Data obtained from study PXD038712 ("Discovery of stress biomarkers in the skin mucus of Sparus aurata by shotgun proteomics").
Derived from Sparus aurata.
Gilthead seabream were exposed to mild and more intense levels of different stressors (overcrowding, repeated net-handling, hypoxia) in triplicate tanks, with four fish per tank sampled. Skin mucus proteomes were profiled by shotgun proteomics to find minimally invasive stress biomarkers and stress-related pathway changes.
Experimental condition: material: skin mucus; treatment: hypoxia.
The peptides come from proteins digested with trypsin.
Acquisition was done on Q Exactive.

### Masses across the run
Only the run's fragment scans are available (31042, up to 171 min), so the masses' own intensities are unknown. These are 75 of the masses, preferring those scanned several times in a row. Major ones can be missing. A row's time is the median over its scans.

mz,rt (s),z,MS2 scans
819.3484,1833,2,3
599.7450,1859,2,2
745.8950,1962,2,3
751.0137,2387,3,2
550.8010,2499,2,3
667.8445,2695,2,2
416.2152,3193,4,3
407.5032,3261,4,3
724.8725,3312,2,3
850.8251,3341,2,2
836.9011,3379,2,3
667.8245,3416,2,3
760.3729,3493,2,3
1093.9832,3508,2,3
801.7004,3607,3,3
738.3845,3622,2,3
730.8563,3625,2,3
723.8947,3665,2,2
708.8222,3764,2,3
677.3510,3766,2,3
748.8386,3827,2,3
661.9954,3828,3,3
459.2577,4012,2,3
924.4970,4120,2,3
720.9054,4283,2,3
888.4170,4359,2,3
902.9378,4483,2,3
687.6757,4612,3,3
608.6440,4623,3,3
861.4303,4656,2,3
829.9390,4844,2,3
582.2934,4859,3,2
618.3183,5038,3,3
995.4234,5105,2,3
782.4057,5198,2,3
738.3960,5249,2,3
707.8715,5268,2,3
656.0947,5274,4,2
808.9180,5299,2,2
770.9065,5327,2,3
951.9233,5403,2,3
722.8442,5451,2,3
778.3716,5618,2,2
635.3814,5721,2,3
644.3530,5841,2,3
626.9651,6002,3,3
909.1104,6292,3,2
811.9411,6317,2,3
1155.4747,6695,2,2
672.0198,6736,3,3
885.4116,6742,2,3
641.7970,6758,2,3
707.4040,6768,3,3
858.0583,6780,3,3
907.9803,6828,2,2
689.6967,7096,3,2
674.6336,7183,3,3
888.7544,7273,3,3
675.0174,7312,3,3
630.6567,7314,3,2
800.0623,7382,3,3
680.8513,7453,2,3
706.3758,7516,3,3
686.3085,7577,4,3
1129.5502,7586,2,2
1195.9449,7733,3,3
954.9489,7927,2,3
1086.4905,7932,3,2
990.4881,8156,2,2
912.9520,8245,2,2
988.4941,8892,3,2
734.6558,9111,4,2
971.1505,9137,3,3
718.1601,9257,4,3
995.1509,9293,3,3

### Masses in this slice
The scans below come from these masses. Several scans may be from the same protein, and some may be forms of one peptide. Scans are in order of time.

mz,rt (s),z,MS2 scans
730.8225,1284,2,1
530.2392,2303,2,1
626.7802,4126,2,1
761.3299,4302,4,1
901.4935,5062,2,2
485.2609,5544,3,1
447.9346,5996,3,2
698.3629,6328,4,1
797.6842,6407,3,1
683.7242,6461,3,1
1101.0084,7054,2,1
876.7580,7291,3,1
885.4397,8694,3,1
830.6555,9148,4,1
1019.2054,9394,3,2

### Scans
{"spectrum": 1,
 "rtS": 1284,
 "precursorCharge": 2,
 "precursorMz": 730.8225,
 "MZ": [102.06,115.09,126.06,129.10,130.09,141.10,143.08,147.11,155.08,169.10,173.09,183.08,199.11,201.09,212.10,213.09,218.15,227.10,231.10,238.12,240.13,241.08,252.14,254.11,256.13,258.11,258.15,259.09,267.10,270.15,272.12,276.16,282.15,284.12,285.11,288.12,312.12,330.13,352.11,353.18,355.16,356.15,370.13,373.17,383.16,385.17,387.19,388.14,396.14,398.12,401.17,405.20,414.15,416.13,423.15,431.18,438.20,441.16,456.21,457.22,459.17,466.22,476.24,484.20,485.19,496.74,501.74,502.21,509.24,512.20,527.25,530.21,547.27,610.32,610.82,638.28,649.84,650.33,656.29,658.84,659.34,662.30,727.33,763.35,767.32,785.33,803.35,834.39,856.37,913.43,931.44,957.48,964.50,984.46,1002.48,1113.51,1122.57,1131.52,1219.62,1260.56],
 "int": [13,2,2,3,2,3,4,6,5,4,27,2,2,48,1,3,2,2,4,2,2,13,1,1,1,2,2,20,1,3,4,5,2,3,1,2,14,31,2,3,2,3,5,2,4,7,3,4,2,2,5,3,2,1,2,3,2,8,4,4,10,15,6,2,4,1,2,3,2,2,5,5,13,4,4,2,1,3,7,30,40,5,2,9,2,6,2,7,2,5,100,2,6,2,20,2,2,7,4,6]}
Suggested sequence: no confident match

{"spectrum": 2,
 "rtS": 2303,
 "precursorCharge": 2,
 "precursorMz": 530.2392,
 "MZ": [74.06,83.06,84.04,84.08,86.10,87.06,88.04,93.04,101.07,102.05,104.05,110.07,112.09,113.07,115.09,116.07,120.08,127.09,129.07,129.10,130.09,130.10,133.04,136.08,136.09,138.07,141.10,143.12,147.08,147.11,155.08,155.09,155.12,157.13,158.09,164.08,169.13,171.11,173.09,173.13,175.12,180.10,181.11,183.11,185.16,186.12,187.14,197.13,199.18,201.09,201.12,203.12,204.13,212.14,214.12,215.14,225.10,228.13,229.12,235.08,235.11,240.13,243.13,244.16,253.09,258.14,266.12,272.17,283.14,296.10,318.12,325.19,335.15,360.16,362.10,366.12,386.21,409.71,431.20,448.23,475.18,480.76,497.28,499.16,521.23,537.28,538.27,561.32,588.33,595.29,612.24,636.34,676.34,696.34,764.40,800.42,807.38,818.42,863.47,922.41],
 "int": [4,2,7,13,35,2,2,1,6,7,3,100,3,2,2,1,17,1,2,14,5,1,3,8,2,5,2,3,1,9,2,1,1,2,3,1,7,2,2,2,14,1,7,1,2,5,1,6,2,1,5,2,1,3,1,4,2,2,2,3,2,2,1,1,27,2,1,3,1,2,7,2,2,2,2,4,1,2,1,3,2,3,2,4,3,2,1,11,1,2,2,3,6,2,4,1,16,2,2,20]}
Suggested sequence: HDMDLIC(cam)R - 0.99
From: Serine/threonine-protein phosphatase (LOC115571047, A0A671YKY9)
Annotation: 86.10 immonium L/I, 88.04 immonium D, 104.05 immonium M, 110.07 immonium H, 112.09 immonium R-NH3, 133.04 immonium C(cam), 158.09 y1-NH3, 175.12 y1, 201.12 DL-CO internal, 225.10 a2, 229.12 DL internal, 235.08 b2-H2O, 253.09 b2, 318.12 y2-NH3, 335.15 y2, 360.16 MDL internal, 362.10 DMD internal, 366.12 b3-H2O, 431.20 y3-NH3, 448.23 y3, 475.18 DMDL internal, 499.16 b4, 521.23 p-H2O²⁺, 561.32 y4, 612.24 b5, 676.34 y5, 807.38 y6, 922.41 y7

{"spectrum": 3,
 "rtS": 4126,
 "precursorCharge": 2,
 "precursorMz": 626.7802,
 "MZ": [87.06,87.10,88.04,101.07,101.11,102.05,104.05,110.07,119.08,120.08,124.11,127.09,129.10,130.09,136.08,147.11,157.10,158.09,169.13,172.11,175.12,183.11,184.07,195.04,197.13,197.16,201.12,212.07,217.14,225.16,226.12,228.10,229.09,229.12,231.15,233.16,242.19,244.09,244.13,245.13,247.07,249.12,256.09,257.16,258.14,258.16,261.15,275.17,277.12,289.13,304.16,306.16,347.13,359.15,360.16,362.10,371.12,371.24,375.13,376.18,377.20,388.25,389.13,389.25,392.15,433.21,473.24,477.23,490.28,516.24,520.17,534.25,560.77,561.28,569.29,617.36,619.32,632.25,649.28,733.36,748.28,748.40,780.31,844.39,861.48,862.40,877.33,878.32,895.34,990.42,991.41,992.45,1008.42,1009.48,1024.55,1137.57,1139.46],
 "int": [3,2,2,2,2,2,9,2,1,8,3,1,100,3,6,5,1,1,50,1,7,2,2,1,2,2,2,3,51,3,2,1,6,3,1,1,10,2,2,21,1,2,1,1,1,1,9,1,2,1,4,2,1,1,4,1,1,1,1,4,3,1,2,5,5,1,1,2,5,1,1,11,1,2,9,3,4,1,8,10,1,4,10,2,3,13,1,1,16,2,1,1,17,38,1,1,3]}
Suggested sequence: LMLDMDGTDNK - 0.99
From: phosphopyruvate hydratase (ENO1, A0A671TRG5)
Annotation: 87.06 immonium N, 88.04 immonium D, 101.11 immonium K, 104.05 immonium M, 129.10 y1-H2O, 130.09 y1-NH3, 147.11 y1, 217.14 a2, 244.13 y2-NH3, 245.13 b2, 261.15 y2, 359.15 y3-NH3, 360.16 MLD internal, 362.10 DMD internal, 376.18 y3, 389.13 DGTD internal, 473.24 b4, 477.23 y4, 516.24 y5-H2O, 534.25 y5, 632.25 y6-NH3, 649.28 y6, 780.31 y7, 877.33 y8-H2O, 878.32 y8-NH3, 895.34 y8, 990.42 y9-H2O, 1008.42 y9, 1139.46 y10
Another precursor seems to contribute: LKFENELAMR (2+, m/z 625.83): 175.12 y1, 242.19 b2, 306.16 y2, 377.20 y3, 389.25 b3, 490.28 y4, 619.32 y5, 733.36 y6, 862.40 y7, 1009.48 y8, 1137.57 y9

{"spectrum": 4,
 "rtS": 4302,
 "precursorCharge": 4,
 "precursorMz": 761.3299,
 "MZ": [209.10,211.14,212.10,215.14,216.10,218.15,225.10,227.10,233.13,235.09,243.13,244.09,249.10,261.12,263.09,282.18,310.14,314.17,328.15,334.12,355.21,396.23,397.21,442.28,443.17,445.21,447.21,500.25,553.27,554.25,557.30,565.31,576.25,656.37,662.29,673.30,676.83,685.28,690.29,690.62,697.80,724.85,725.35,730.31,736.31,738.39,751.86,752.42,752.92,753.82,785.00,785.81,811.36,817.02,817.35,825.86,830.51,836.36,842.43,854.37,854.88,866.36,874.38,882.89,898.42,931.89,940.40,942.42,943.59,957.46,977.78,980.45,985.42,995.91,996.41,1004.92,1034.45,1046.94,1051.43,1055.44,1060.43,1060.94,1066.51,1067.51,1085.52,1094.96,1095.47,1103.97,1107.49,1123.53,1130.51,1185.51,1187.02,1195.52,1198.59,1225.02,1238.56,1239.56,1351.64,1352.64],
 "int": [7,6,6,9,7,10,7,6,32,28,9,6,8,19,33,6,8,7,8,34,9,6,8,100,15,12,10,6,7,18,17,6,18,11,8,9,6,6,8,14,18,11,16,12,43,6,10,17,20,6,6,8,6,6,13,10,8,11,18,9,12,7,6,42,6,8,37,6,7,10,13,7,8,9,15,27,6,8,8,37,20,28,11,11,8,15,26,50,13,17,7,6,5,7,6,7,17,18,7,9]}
Suggested sequence: MMALEPYPTEDGGQQATDSRGEYC(cam)HAK - 0.99
From: mRNA cap guanine-N(7) methyltransferase (RNMT, A0A671UHD5)
Annotation: 209.10 HA internal, 215.14 LE-CO internal, 218.15 y2, 227.10 EP internal, 233.13 PY-CO internal, 235.09 a2, 243.13 LE internal, 261.12 PY internal, 263.09 b2, 310.14 PTE-H2O internal, 314.17 ALE internal, 328.15 PTE internal, 334.12 b3, 355.21 y3, 443.17 PTED internal, 445.21 MALE internal, 447.21 b4, 554.25 y9²⁺, 576.25 b5, 662.29 y11²⁺, 673.30 b6, 697.80 y12²⁺, 736.31 y20³⁺, 817.35 y14-NH3²⁺, 825.86 y14²⁺, 836.36 b7, 854.37 y15²⁺, 854.88 y15²⁺+i, 882.89 y16²⁺, 931.89 y17-NH3²⁺, 940.40 y17²⁺, 995.91 y18-H2O²⁺, 996.41 y18-NH3²⁺, 1004.92 y18²⁺, 1034.45 b9, 1046.94 y19-NH3²⁺, 1055.44 y19²⁺, 1094.96 y20-H2O²⁺, 1095.47 y20-H2O²⁺+i, 1103.97 y20²⁺, 1107.49 y9, 1225.02 y22-H2O²⁺

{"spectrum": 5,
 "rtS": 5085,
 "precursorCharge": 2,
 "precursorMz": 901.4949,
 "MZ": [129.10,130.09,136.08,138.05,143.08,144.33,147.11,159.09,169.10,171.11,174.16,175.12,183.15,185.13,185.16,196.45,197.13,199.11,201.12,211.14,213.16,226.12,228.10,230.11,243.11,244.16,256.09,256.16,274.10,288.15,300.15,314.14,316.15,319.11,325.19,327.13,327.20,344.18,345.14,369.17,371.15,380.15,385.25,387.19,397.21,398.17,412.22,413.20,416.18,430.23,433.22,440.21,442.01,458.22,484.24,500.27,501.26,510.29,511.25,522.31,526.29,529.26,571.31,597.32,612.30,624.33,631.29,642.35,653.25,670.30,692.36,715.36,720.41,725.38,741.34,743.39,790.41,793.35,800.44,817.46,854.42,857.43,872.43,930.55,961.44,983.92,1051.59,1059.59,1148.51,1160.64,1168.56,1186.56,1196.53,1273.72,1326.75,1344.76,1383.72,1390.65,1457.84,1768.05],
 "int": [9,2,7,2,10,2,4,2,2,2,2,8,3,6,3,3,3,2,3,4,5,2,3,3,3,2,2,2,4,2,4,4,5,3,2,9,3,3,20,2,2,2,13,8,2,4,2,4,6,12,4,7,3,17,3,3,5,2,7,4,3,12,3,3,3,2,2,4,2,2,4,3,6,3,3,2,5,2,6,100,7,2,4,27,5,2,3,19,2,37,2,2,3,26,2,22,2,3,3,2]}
Suggested sequence: AASDIALTELPPTHPIR - 0.99
From: 14-3-3 protein epsilon (LOC115593449, A0A671W001)
Annotation: 143.08 b2, 171.11 PT-CO internal, 175.12 y1, 183.15 LP-CO internal, 185.13 IA internal, 199.11 PT internal, 211.14 LP internal, 230.11 b3, 256.09 ASD-H2O internal, 274.10 ASD internal, 300.15 DIA internal, 316.15 SDI internal, 327.13 b4-H2O, 344.18 LTE internal, 345.14 b4, 385.25 y3, 387.19 ASDI internal, 430.23 a5, 433.22 PPTH internal, 440.21 b5-H2O, 458.22 b5, 501.26 a6, 511.25 b6-H2O, 522.31 y4, 529.26 b6, 624.33 b7-H2O, 642.35 b7, 720.41 y6, 725.38 b8-H2O, 743.39 b8, 800.44 y7-NH3, 817.46 y7, 854.42 b9-H2O, 872.43 b9, 930.55 y8, 1059.59 y9, 1160.64 y10, 1273.72 y11, 1326.75 y12-H2O, 1344.76 y12, 1457.84 y13

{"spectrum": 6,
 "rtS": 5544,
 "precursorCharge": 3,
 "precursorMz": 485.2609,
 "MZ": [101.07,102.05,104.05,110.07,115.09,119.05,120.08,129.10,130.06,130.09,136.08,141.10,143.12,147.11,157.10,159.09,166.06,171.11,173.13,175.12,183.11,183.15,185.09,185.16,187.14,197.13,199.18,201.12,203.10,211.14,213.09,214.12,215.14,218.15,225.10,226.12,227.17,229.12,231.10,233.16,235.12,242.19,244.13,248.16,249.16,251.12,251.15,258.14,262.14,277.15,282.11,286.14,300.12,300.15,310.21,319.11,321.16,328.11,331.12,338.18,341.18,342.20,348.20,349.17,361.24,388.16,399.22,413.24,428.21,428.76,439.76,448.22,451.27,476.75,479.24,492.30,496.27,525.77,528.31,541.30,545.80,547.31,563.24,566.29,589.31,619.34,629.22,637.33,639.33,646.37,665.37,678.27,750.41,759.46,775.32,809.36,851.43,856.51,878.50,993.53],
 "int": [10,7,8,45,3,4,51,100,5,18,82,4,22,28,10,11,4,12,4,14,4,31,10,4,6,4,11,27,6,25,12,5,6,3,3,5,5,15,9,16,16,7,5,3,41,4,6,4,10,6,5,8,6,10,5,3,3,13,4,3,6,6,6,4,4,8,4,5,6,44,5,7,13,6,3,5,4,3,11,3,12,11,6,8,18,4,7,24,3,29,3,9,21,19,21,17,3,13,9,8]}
Suggested sequence: YISPDKLADLYR - 0.99
From: phosphopyruvate hydratase (ENO1, A0A671TRG5)
Annotation: 136.08 immonium Y, 175.12 y1, 249.16 a2, 277.15 b2, 282.11 SPD-H2O internal, 300.12 SPD internal, 300.15 LAD internal, 321.16 y2-NH3, 338.18 y2, 341.18 PDK internal, 413.24 LADL internal, 428.21 SPDK internal, 439.76 y7²⁺, 451.27 y3, 545.80 y9²⁺, 566.29 y4, 589.31 y10²⁺, 637.33 y5, 750.41 y6, 878.50 y7, 993.53 y8
Another precursor seems to contribute: LKPHLMSQDIPDDWDK (4+, m/z 485.24): 147.11 y1, 242.19 b2, 262.14 y2, 448.22 y3, 563.24 y4, 678.27 y5, 775.32 y6

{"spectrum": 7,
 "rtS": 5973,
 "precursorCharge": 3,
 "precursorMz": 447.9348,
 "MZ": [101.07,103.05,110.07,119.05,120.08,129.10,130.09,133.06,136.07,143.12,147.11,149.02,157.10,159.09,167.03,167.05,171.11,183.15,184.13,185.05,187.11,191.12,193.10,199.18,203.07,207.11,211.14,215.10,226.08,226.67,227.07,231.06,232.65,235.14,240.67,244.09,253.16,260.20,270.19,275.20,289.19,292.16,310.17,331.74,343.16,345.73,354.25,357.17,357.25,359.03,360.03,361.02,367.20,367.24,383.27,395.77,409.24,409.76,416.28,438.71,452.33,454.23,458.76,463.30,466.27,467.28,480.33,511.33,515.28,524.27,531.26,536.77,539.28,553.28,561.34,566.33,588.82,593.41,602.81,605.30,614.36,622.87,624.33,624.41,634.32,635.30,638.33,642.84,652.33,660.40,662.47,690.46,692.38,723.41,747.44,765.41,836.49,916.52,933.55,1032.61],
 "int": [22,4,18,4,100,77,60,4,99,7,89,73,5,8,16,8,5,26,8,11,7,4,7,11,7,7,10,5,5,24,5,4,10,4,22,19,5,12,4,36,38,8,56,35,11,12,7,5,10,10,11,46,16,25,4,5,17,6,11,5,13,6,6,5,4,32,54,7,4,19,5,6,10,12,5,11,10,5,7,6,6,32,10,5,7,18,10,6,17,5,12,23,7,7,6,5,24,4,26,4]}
Suggested sequence: unidentified

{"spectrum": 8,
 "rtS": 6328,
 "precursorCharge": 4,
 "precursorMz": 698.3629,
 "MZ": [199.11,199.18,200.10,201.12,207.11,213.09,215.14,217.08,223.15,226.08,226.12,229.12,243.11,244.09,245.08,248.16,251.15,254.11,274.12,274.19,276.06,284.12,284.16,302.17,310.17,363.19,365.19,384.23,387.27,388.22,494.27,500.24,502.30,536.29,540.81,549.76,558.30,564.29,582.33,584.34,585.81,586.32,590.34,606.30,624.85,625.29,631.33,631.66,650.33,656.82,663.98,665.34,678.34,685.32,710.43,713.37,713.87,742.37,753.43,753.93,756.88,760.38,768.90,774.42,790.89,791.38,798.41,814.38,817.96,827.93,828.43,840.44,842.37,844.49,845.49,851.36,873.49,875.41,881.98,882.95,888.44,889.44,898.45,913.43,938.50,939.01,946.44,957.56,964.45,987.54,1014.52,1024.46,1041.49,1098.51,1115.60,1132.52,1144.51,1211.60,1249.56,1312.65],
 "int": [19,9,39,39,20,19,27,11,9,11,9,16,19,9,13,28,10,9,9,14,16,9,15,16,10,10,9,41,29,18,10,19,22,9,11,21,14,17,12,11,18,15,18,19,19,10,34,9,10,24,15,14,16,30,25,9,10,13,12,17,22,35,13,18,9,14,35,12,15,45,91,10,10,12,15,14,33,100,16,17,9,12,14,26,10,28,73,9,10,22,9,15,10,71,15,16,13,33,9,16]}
Suggested sequence: AQLNHPLVNQYSLTLGQDLGQHDTK - 0.99
From: Golgi-specific brefeldin A-resistance guanine nucleotide exchange factor 1 (GBF1, A0A671UFB0)
Annotation: 200.10 b2, 248.16 y2, 284.16 SLT-H2O internal, 302.17 SLT internal, 363.19 y3, 365.19 LNH internal, 494.27 b9²⁺, 500.24 y4, 536.29 a5, 549.76 y10²⁺, 558.30 b10²⁺, 564.29 b5, 606.30 y11²⁺, 656.82 y12²⁺, 685.32 y6, 713.37 y13²⁺, 713.87 y13²⁺+i, 756.88 y14²⁺, 774.42 b7, 798.41 y7, 845.49 a8, 873.49 b8, 913.43 y8, 987.54 b9, 1024.46 y9-NH3, 1041.49 y9, 1098.51 y10, 1115.60 b10, 1211.60 y11, 1312.65 y12

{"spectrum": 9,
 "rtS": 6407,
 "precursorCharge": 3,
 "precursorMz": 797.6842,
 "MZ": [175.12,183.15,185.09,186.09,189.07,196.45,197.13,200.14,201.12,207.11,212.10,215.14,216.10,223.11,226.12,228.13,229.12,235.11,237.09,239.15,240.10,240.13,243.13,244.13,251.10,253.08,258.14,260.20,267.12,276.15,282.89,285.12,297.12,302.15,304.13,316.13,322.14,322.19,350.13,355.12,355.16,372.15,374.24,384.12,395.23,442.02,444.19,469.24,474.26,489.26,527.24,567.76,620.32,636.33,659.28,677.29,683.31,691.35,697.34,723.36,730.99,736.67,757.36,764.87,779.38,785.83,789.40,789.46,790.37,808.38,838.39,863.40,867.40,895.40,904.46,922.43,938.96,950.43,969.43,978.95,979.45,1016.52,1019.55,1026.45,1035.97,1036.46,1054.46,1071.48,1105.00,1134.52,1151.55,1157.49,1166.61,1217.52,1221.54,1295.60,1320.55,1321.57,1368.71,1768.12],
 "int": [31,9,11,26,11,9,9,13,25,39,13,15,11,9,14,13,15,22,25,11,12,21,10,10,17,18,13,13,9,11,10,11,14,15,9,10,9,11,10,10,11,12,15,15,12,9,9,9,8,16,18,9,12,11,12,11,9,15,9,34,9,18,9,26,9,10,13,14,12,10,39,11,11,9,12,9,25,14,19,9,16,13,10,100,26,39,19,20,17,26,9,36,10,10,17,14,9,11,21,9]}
Suggested sequence: QKWEQGQADYMGMDSFDNIK - 0.99
From: glycogenin glucosyltransferase (GYG1, A0A671XNK9)
Annotation: 239.15 b2-H2O, 240.13 b2-NH3, 260.20 y2, 350.13 ADY internal, 372.15 GQAD internal, 374.24 y3, 444.19 WEQ internal, 489.26 y4, 527.24 b9-H2O²⁺, 636.33 y5, 683.31 b5-NH3, 723.36 y6, 757.36 b6, 838.39 y7, 867.40 b7-H2O, 969.43 y8, 1026.45 y9, 1054.46 b9-NH3, 1071.48 b9, 1157.49 y10, 1217.52 b10-NH3, 1320.55 y11

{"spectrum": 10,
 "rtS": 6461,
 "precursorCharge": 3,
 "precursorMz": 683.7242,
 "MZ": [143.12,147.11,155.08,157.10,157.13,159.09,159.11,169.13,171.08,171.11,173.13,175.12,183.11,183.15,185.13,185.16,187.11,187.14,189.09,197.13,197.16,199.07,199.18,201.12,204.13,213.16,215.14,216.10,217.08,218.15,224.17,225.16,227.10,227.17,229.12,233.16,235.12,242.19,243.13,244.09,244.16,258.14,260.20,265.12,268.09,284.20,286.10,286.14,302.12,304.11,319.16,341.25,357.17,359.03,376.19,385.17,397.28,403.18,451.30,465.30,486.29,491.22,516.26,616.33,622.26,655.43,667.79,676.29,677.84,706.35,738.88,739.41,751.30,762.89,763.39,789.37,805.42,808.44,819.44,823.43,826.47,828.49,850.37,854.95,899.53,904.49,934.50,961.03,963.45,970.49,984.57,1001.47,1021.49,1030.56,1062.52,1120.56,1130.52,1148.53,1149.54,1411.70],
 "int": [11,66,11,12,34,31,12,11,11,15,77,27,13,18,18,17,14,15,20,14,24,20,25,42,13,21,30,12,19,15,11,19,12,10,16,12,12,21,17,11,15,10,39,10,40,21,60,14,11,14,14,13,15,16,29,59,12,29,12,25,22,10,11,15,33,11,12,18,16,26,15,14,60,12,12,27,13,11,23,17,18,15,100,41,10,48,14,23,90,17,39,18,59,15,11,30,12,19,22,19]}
Suggested sequence: KLVALIGPHVSEAC(cam)QSVLK - 0.99
From: glycogenin glucosyltransferase (GYG1, A0A671XNK9)
Annotation: 147.11 y1, 215.14 y4-NH3²⁺, 224.17 b2-H2O, 225.16 b2-NH3, 242.19 b2, 260.20 y2, 284.20 LVA internal, 341.25 b3, 397.28 LVAL internal, 465.30 b9²⁺, 677.84 y12²⁺, 706.35 y13²⁺, 762.89 y14²⁺, 763.39 y14²⁺+i, 805.42 y7, 819.44 y15²⁺, 854.95 y16²⁺, 904.49 y17²⁺, 961.03 y18²⁺, 1021.49 y9, 1120.56 y10, 1411.70 y13

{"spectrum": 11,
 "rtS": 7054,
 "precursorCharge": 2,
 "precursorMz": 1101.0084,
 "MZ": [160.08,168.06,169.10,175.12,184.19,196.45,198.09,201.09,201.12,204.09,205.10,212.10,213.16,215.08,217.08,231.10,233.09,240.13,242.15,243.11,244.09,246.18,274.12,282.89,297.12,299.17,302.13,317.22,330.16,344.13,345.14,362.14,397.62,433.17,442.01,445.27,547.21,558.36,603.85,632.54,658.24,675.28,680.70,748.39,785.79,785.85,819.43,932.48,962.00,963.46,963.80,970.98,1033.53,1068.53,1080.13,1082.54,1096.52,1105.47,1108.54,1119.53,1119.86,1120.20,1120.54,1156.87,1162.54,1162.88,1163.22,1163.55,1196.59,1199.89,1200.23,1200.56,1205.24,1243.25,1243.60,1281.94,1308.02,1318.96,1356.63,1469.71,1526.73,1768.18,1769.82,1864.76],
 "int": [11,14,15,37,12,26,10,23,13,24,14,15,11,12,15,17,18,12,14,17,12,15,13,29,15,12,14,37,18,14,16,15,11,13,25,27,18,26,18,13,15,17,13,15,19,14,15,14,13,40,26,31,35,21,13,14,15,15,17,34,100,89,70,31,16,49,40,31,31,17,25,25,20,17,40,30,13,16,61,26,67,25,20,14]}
Suggested sequence: MTEANQGLC(cam)YTNEMLQAVK - 0.99
From: AIG1-type G domain-containing protein (A0A671UN56)
Annotation: 205.10 a2, 215.08 b2-H2O, 233.09 b2, 246.18 y2, 299.17 QGL internal, 302.13 TEA internal, 317.22 y3, 344.13 b3-H2O, 345.14 TNE internal, 362.14 b3, 433.17 b4, 445.27 y4, 547.21 b5, 558.36 y5, 658.24 b6-NH3, 675.28 b6, 932.48 y8, 1033.53 y9, 1196.59 y10, 1356.63 y11, 1469.71 y12, 1526.73 y13

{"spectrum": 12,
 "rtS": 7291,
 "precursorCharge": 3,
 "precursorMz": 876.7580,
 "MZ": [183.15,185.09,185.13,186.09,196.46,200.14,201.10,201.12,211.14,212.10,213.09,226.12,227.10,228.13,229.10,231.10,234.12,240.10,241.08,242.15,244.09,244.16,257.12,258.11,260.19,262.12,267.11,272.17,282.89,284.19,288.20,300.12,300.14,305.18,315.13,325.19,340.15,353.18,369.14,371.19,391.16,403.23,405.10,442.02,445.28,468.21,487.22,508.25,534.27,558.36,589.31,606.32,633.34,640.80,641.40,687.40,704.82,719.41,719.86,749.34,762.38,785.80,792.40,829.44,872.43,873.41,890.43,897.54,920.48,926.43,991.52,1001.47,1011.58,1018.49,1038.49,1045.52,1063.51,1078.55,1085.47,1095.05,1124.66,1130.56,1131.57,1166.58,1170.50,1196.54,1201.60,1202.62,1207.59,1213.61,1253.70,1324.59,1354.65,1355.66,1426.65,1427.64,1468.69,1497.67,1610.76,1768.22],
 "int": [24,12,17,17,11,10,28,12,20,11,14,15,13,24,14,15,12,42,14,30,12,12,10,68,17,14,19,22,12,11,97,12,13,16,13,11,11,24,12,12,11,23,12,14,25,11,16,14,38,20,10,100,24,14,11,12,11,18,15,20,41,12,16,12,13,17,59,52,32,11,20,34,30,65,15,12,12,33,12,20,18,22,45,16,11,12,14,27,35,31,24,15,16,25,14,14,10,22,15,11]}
Suggested sequence: EHLGAVGQTSTDTEALQQEVMDLR - 0.99
From: MYC binding protein (LOC115567438, A0A671W9E7)
Annotation: 228.13 GAV internal, 242.15 LGA internal, 267.11 b2, 288.20 y2, 403.23 y3, 508.25 b5, 534.27 y4, 589.31 b6-H2O, 633.34 y5, 704.82 b14-H2O²⁺, 749.34 b15²⁺, 762.38 y6, 792.40 b8, 872.43 y7-H2O, 873.41 y7-NH3, 890.43 y7, 1001.47 y8-NH3, 1018.49 y8, 1063.51 b11-H2O, 1131.57 y9, 1196.54 b12, 1202.62 y10, 1426.65 b14, 1427.64 b14+i, 1497.67 b15, 1610.76 b16

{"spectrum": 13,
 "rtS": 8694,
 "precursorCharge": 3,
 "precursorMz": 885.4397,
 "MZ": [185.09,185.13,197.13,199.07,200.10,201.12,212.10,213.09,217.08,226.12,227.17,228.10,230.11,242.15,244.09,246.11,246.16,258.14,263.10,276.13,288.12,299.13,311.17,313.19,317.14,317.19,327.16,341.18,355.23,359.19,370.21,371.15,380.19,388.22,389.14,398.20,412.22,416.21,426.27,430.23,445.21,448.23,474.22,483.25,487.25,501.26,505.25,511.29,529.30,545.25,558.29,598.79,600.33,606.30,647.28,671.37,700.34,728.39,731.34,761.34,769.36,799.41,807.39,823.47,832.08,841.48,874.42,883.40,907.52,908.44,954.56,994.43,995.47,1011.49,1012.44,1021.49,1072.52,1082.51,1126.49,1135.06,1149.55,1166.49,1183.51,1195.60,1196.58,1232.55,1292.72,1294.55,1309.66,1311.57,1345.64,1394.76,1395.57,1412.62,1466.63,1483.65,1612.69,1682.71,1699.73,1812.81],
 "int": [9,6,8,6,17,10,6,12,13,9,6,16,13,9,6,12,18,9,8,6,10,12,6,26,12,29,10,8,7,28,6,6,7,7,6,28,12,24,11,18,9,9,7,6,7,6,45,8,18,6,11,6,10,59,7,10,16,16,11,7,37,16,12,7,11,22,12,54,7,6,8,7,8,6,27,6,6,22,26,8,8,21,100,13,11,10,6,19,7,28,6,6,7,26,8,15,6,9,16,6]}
Suggested sequence: AVSSAIAQLLSEATQGNENYTGMAAR isolated at M+1 - 0.90
From: Talin 1 (TLN1, A0A671YKN7)
Annotation: 185.13 AI internal, 199.07 SE-H2O internal, 200.10 AQ internal, 201.12 LS internal, 212.10 TQ-H2O internal, 217.08 SE internal, 227.17 LL internal, 228.10 SSA-H2O internal, 230.11 TQ internal, 242.15 QL internal, 244.09 NE internal, 246.11 SSA internal, 246.16 y2, 258.14 b3, 288.12 SEA internal, 313.19 IAQ internal, 317.19 y3, 327.16 b4-H2O, 355.23 QLL internal, 359.19 SSAI internal, 388.22 a5, 398.20 b5-H2O, 416.21 b5, 426.27 IAQL internal, 448.23 y4, 505.25 y5, 511.29 b6-H2O, 529.30 b6, 600.33 b7, 606.30 y6, 647.28 y12-H2O²⁺, 728.39 b8, 769.36 y7, 823.47 b9-H2O, 841.48 b9, 883.40 y8, 954.56 b10, 1012.44 y9, 1126.49 y10, 1166.49 y11-NH3, 1183.51 y11, 1294.55 y12-NH3, 1311.57 y12, 1412.62 y13, 1466.63 y14-NH3, 1483.65 y14, 1612.69 y15, 1682.71 y16-NH3, 1699.73 y16, 1812.81 y17

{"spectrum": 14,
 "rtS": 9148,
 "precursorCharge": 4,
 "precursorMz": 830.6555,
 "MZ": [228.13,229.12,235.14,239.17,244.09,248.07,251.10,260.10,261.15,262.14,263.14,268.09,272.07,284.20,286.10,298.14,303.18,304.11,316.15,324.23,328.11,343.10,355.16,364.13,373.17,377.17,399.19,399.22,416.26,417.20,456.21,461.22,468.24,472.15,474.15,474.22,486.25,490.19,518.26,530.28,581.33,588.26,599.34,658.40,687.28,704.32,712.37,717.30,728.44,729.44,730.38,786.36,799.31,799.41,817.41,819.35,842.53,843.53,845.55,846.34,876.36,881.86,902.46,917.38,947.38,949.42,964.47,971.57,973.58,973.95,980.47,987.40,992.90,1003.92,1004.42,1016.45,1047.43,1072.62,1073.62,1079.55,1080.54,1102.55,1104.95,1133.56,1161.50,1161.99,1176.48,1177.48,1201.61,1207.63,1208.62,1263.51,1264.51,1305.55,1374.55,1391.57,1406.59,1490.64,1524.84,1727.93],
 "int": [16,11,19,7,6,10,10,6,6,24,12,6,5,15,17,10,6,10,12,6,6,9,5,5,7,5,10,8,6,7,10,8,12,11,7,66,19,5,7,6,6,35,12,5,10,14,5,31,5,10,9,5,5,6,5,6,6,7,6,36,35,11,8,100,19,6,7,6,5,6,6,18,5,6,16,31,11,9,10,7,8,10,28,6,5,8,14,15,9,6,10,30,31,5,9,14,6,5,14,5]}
Suggested sequence: DSTLIMQLLRDNLTLWTSDVQGDGEEQNK - 0.90
From: 14-3-3 protein epsilon (LOC115593449, A0A671W001)
Annotation: 261.15 y2, 286.10 b3-H2O, 304.11 b3, 399.19 b4-H2O, 417.20 b4, 518.26 y4, 530.28 b5, 704.32 y6, 799.41 b14-NH3²⁺, 819.35 y7, 876.36 y8, 902.46 b8, 987.40 y9-NH3, 1004.42 y9, 1305.55 y12, 1406.59 y13, 1727.93 b15

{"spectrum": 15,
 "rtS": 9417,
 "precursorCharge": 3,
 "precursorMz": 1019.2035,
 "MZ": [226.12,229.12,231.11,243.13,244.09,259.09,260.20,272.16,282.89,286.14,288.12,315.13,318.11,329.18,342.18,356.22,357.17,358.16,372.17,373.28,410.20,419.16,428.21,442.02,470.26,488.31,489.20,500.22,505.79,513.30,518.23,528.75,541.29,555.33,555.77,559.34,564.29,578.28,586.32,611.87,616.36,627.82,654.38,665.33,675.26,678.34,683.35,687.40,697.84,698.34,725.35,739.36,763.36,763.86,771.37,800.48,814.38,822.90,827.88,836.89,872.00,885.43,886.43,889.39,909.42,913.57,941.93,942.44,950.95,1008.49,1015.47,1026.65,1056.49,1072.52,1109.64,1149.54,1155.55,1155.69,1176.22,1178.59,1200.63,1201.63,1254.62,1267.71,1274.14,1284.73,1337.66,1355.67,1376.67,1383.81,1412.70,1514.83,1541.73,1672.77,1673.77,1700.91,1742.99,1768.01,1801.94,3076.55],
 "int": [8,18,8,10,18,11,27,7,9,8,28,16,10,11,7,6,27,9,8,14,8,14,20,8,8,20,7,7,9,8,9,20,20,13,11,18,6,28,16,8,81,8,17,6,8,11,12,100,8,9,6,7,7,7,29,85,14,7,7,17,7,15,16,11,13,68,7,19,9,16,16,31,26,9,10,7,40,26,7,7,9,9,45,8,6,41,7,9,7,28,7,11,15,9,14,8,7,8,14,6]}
Suggested sequence: FPSHTIMAGNVVTGEMVEELILAGADIIK - 0.99
From: GMP reductase (GMPR2, A0A671UPA9)
Annotation: 229.12 VE internal, 231.11 MV internal, 243.13 EL internal, 244.09 GAD internal, 259.09 EE internal, 260.20 y2, 288.12 TGE internal, 315.13 AGAD internal, 318.11 GEM internal, 342.18 b6²⁺, 356.22 ELI internal, 357.17 GADI internal, 358.16 VEE internal, 372.17 EEL internal, 373.28 y3, 419.16 TGEM internal, 488.31 y4, 489.20 EMVE internal, 528.75 b10²⁺, 559.34 y5, 578.28 b11²⁺, 616.36 y6, 627.82 b12²⁺, 665.33 b6-H2O, 678.34 b13²⁺, 683.35 b6, 687.40 y7, 697.84 b14-H2O²⁺, 698.34 b14-NH3²⁺, 771.37 b15²⁺, 800.48 y8, 814.38 b7, 827.88 b16-H2O²⁺, 836.89 b16²⁺, 885.43 b8, 886.43 b17²⁺, 913.57 y9, 941.93 b18-H2O²⁺, 942.44 b9, 950.95 b18²⁺, 1015.47 b19²⁺, 1026.65 y10, 1056.49 b10, 1155.55 b11, 1155.69 y11, 1178.59 y23-NH3²⁺, 1254.62 b12, 1267.71 y12-NH3, 1284.73 y12, 1337.66 b13-H2O, 1355.67 b13, 1383.81 y13, 1412.70 b14, 1514.83 y14, 1541.73 b15, 1672.77 b16, 1673.77 b16+i, 1700.91 y16, 1801.94 y17

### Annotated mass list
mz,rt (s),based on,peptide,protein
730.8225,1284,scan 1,unlabelled,-
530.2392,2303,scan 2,HDMDLIC(cam)R,Serine/threonine-protein phosphatase (A0A671YKY9)
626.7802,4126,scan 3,LMLDMDGTDNK,ENO1
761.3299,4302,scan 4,MMALEPYPTEDGGQQATDSRGEYC(cam)HAK,RNMT
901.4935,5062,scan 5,AASDIALTELPPTHPIR,14-3-3 protein epsilon (A0A671W001)
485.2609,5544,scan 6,YISPDKLADLYR,ENO1
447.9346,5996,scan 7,unlabelled,-
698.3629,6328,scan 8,AQLNHPLVNQYSLTLGQDLGQHDTK,GBF1
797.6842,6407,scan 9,QKWEQGQADYMGMDSFDNIK,GYG1
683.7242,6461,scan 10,KLVALIGPHVSEAC(cam)QSVLK,GYG1
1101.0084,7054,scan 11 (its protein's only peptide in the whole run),MTEANQGLC(cam)YTNEMLQAVK,AIG1-type G domain-containing protein (A0A671UN56) (rests on one peptide)
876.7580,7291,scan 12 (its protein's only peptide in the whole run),EHLGAVGQTSTDTEALQQEVMDLR,MYC binding protein (A0A671W9E7) (rests on one peptide)
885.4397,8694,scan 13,AVSSAIAQLLSEATQGNENYTGMAAR isolated at M+1,TLN1
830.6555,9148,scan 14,DSTLIMQLLRDNLTLWTSDVQGDGEEQNK,14-3-3 protein epsilon (A0A671W001)
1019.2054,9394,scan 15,FPSHTIMAGNVVTGEMVEELILAGADIIK,GMPR2

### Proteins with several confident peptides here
- Scans 3 and 6: 2 peptides of phosphopyruvate hydratase (ENO1, A0A671TRG5). These scans cover residues 93-103 and 270-281 of its 435 residues.
- Scans 5 and 14: 2 peptides of 14-3-3 protein epsilon (LOC115593449, A0A671W001). These scans cover residues 155-171 and 217-245 of its 256 residues.
- Scans 9 and 10: 2 peptides of glycogenin glucosyltransferase (GYG1, A0A671XNK9). These scans cover residues 34-52 and 318-337 of its 345 residues.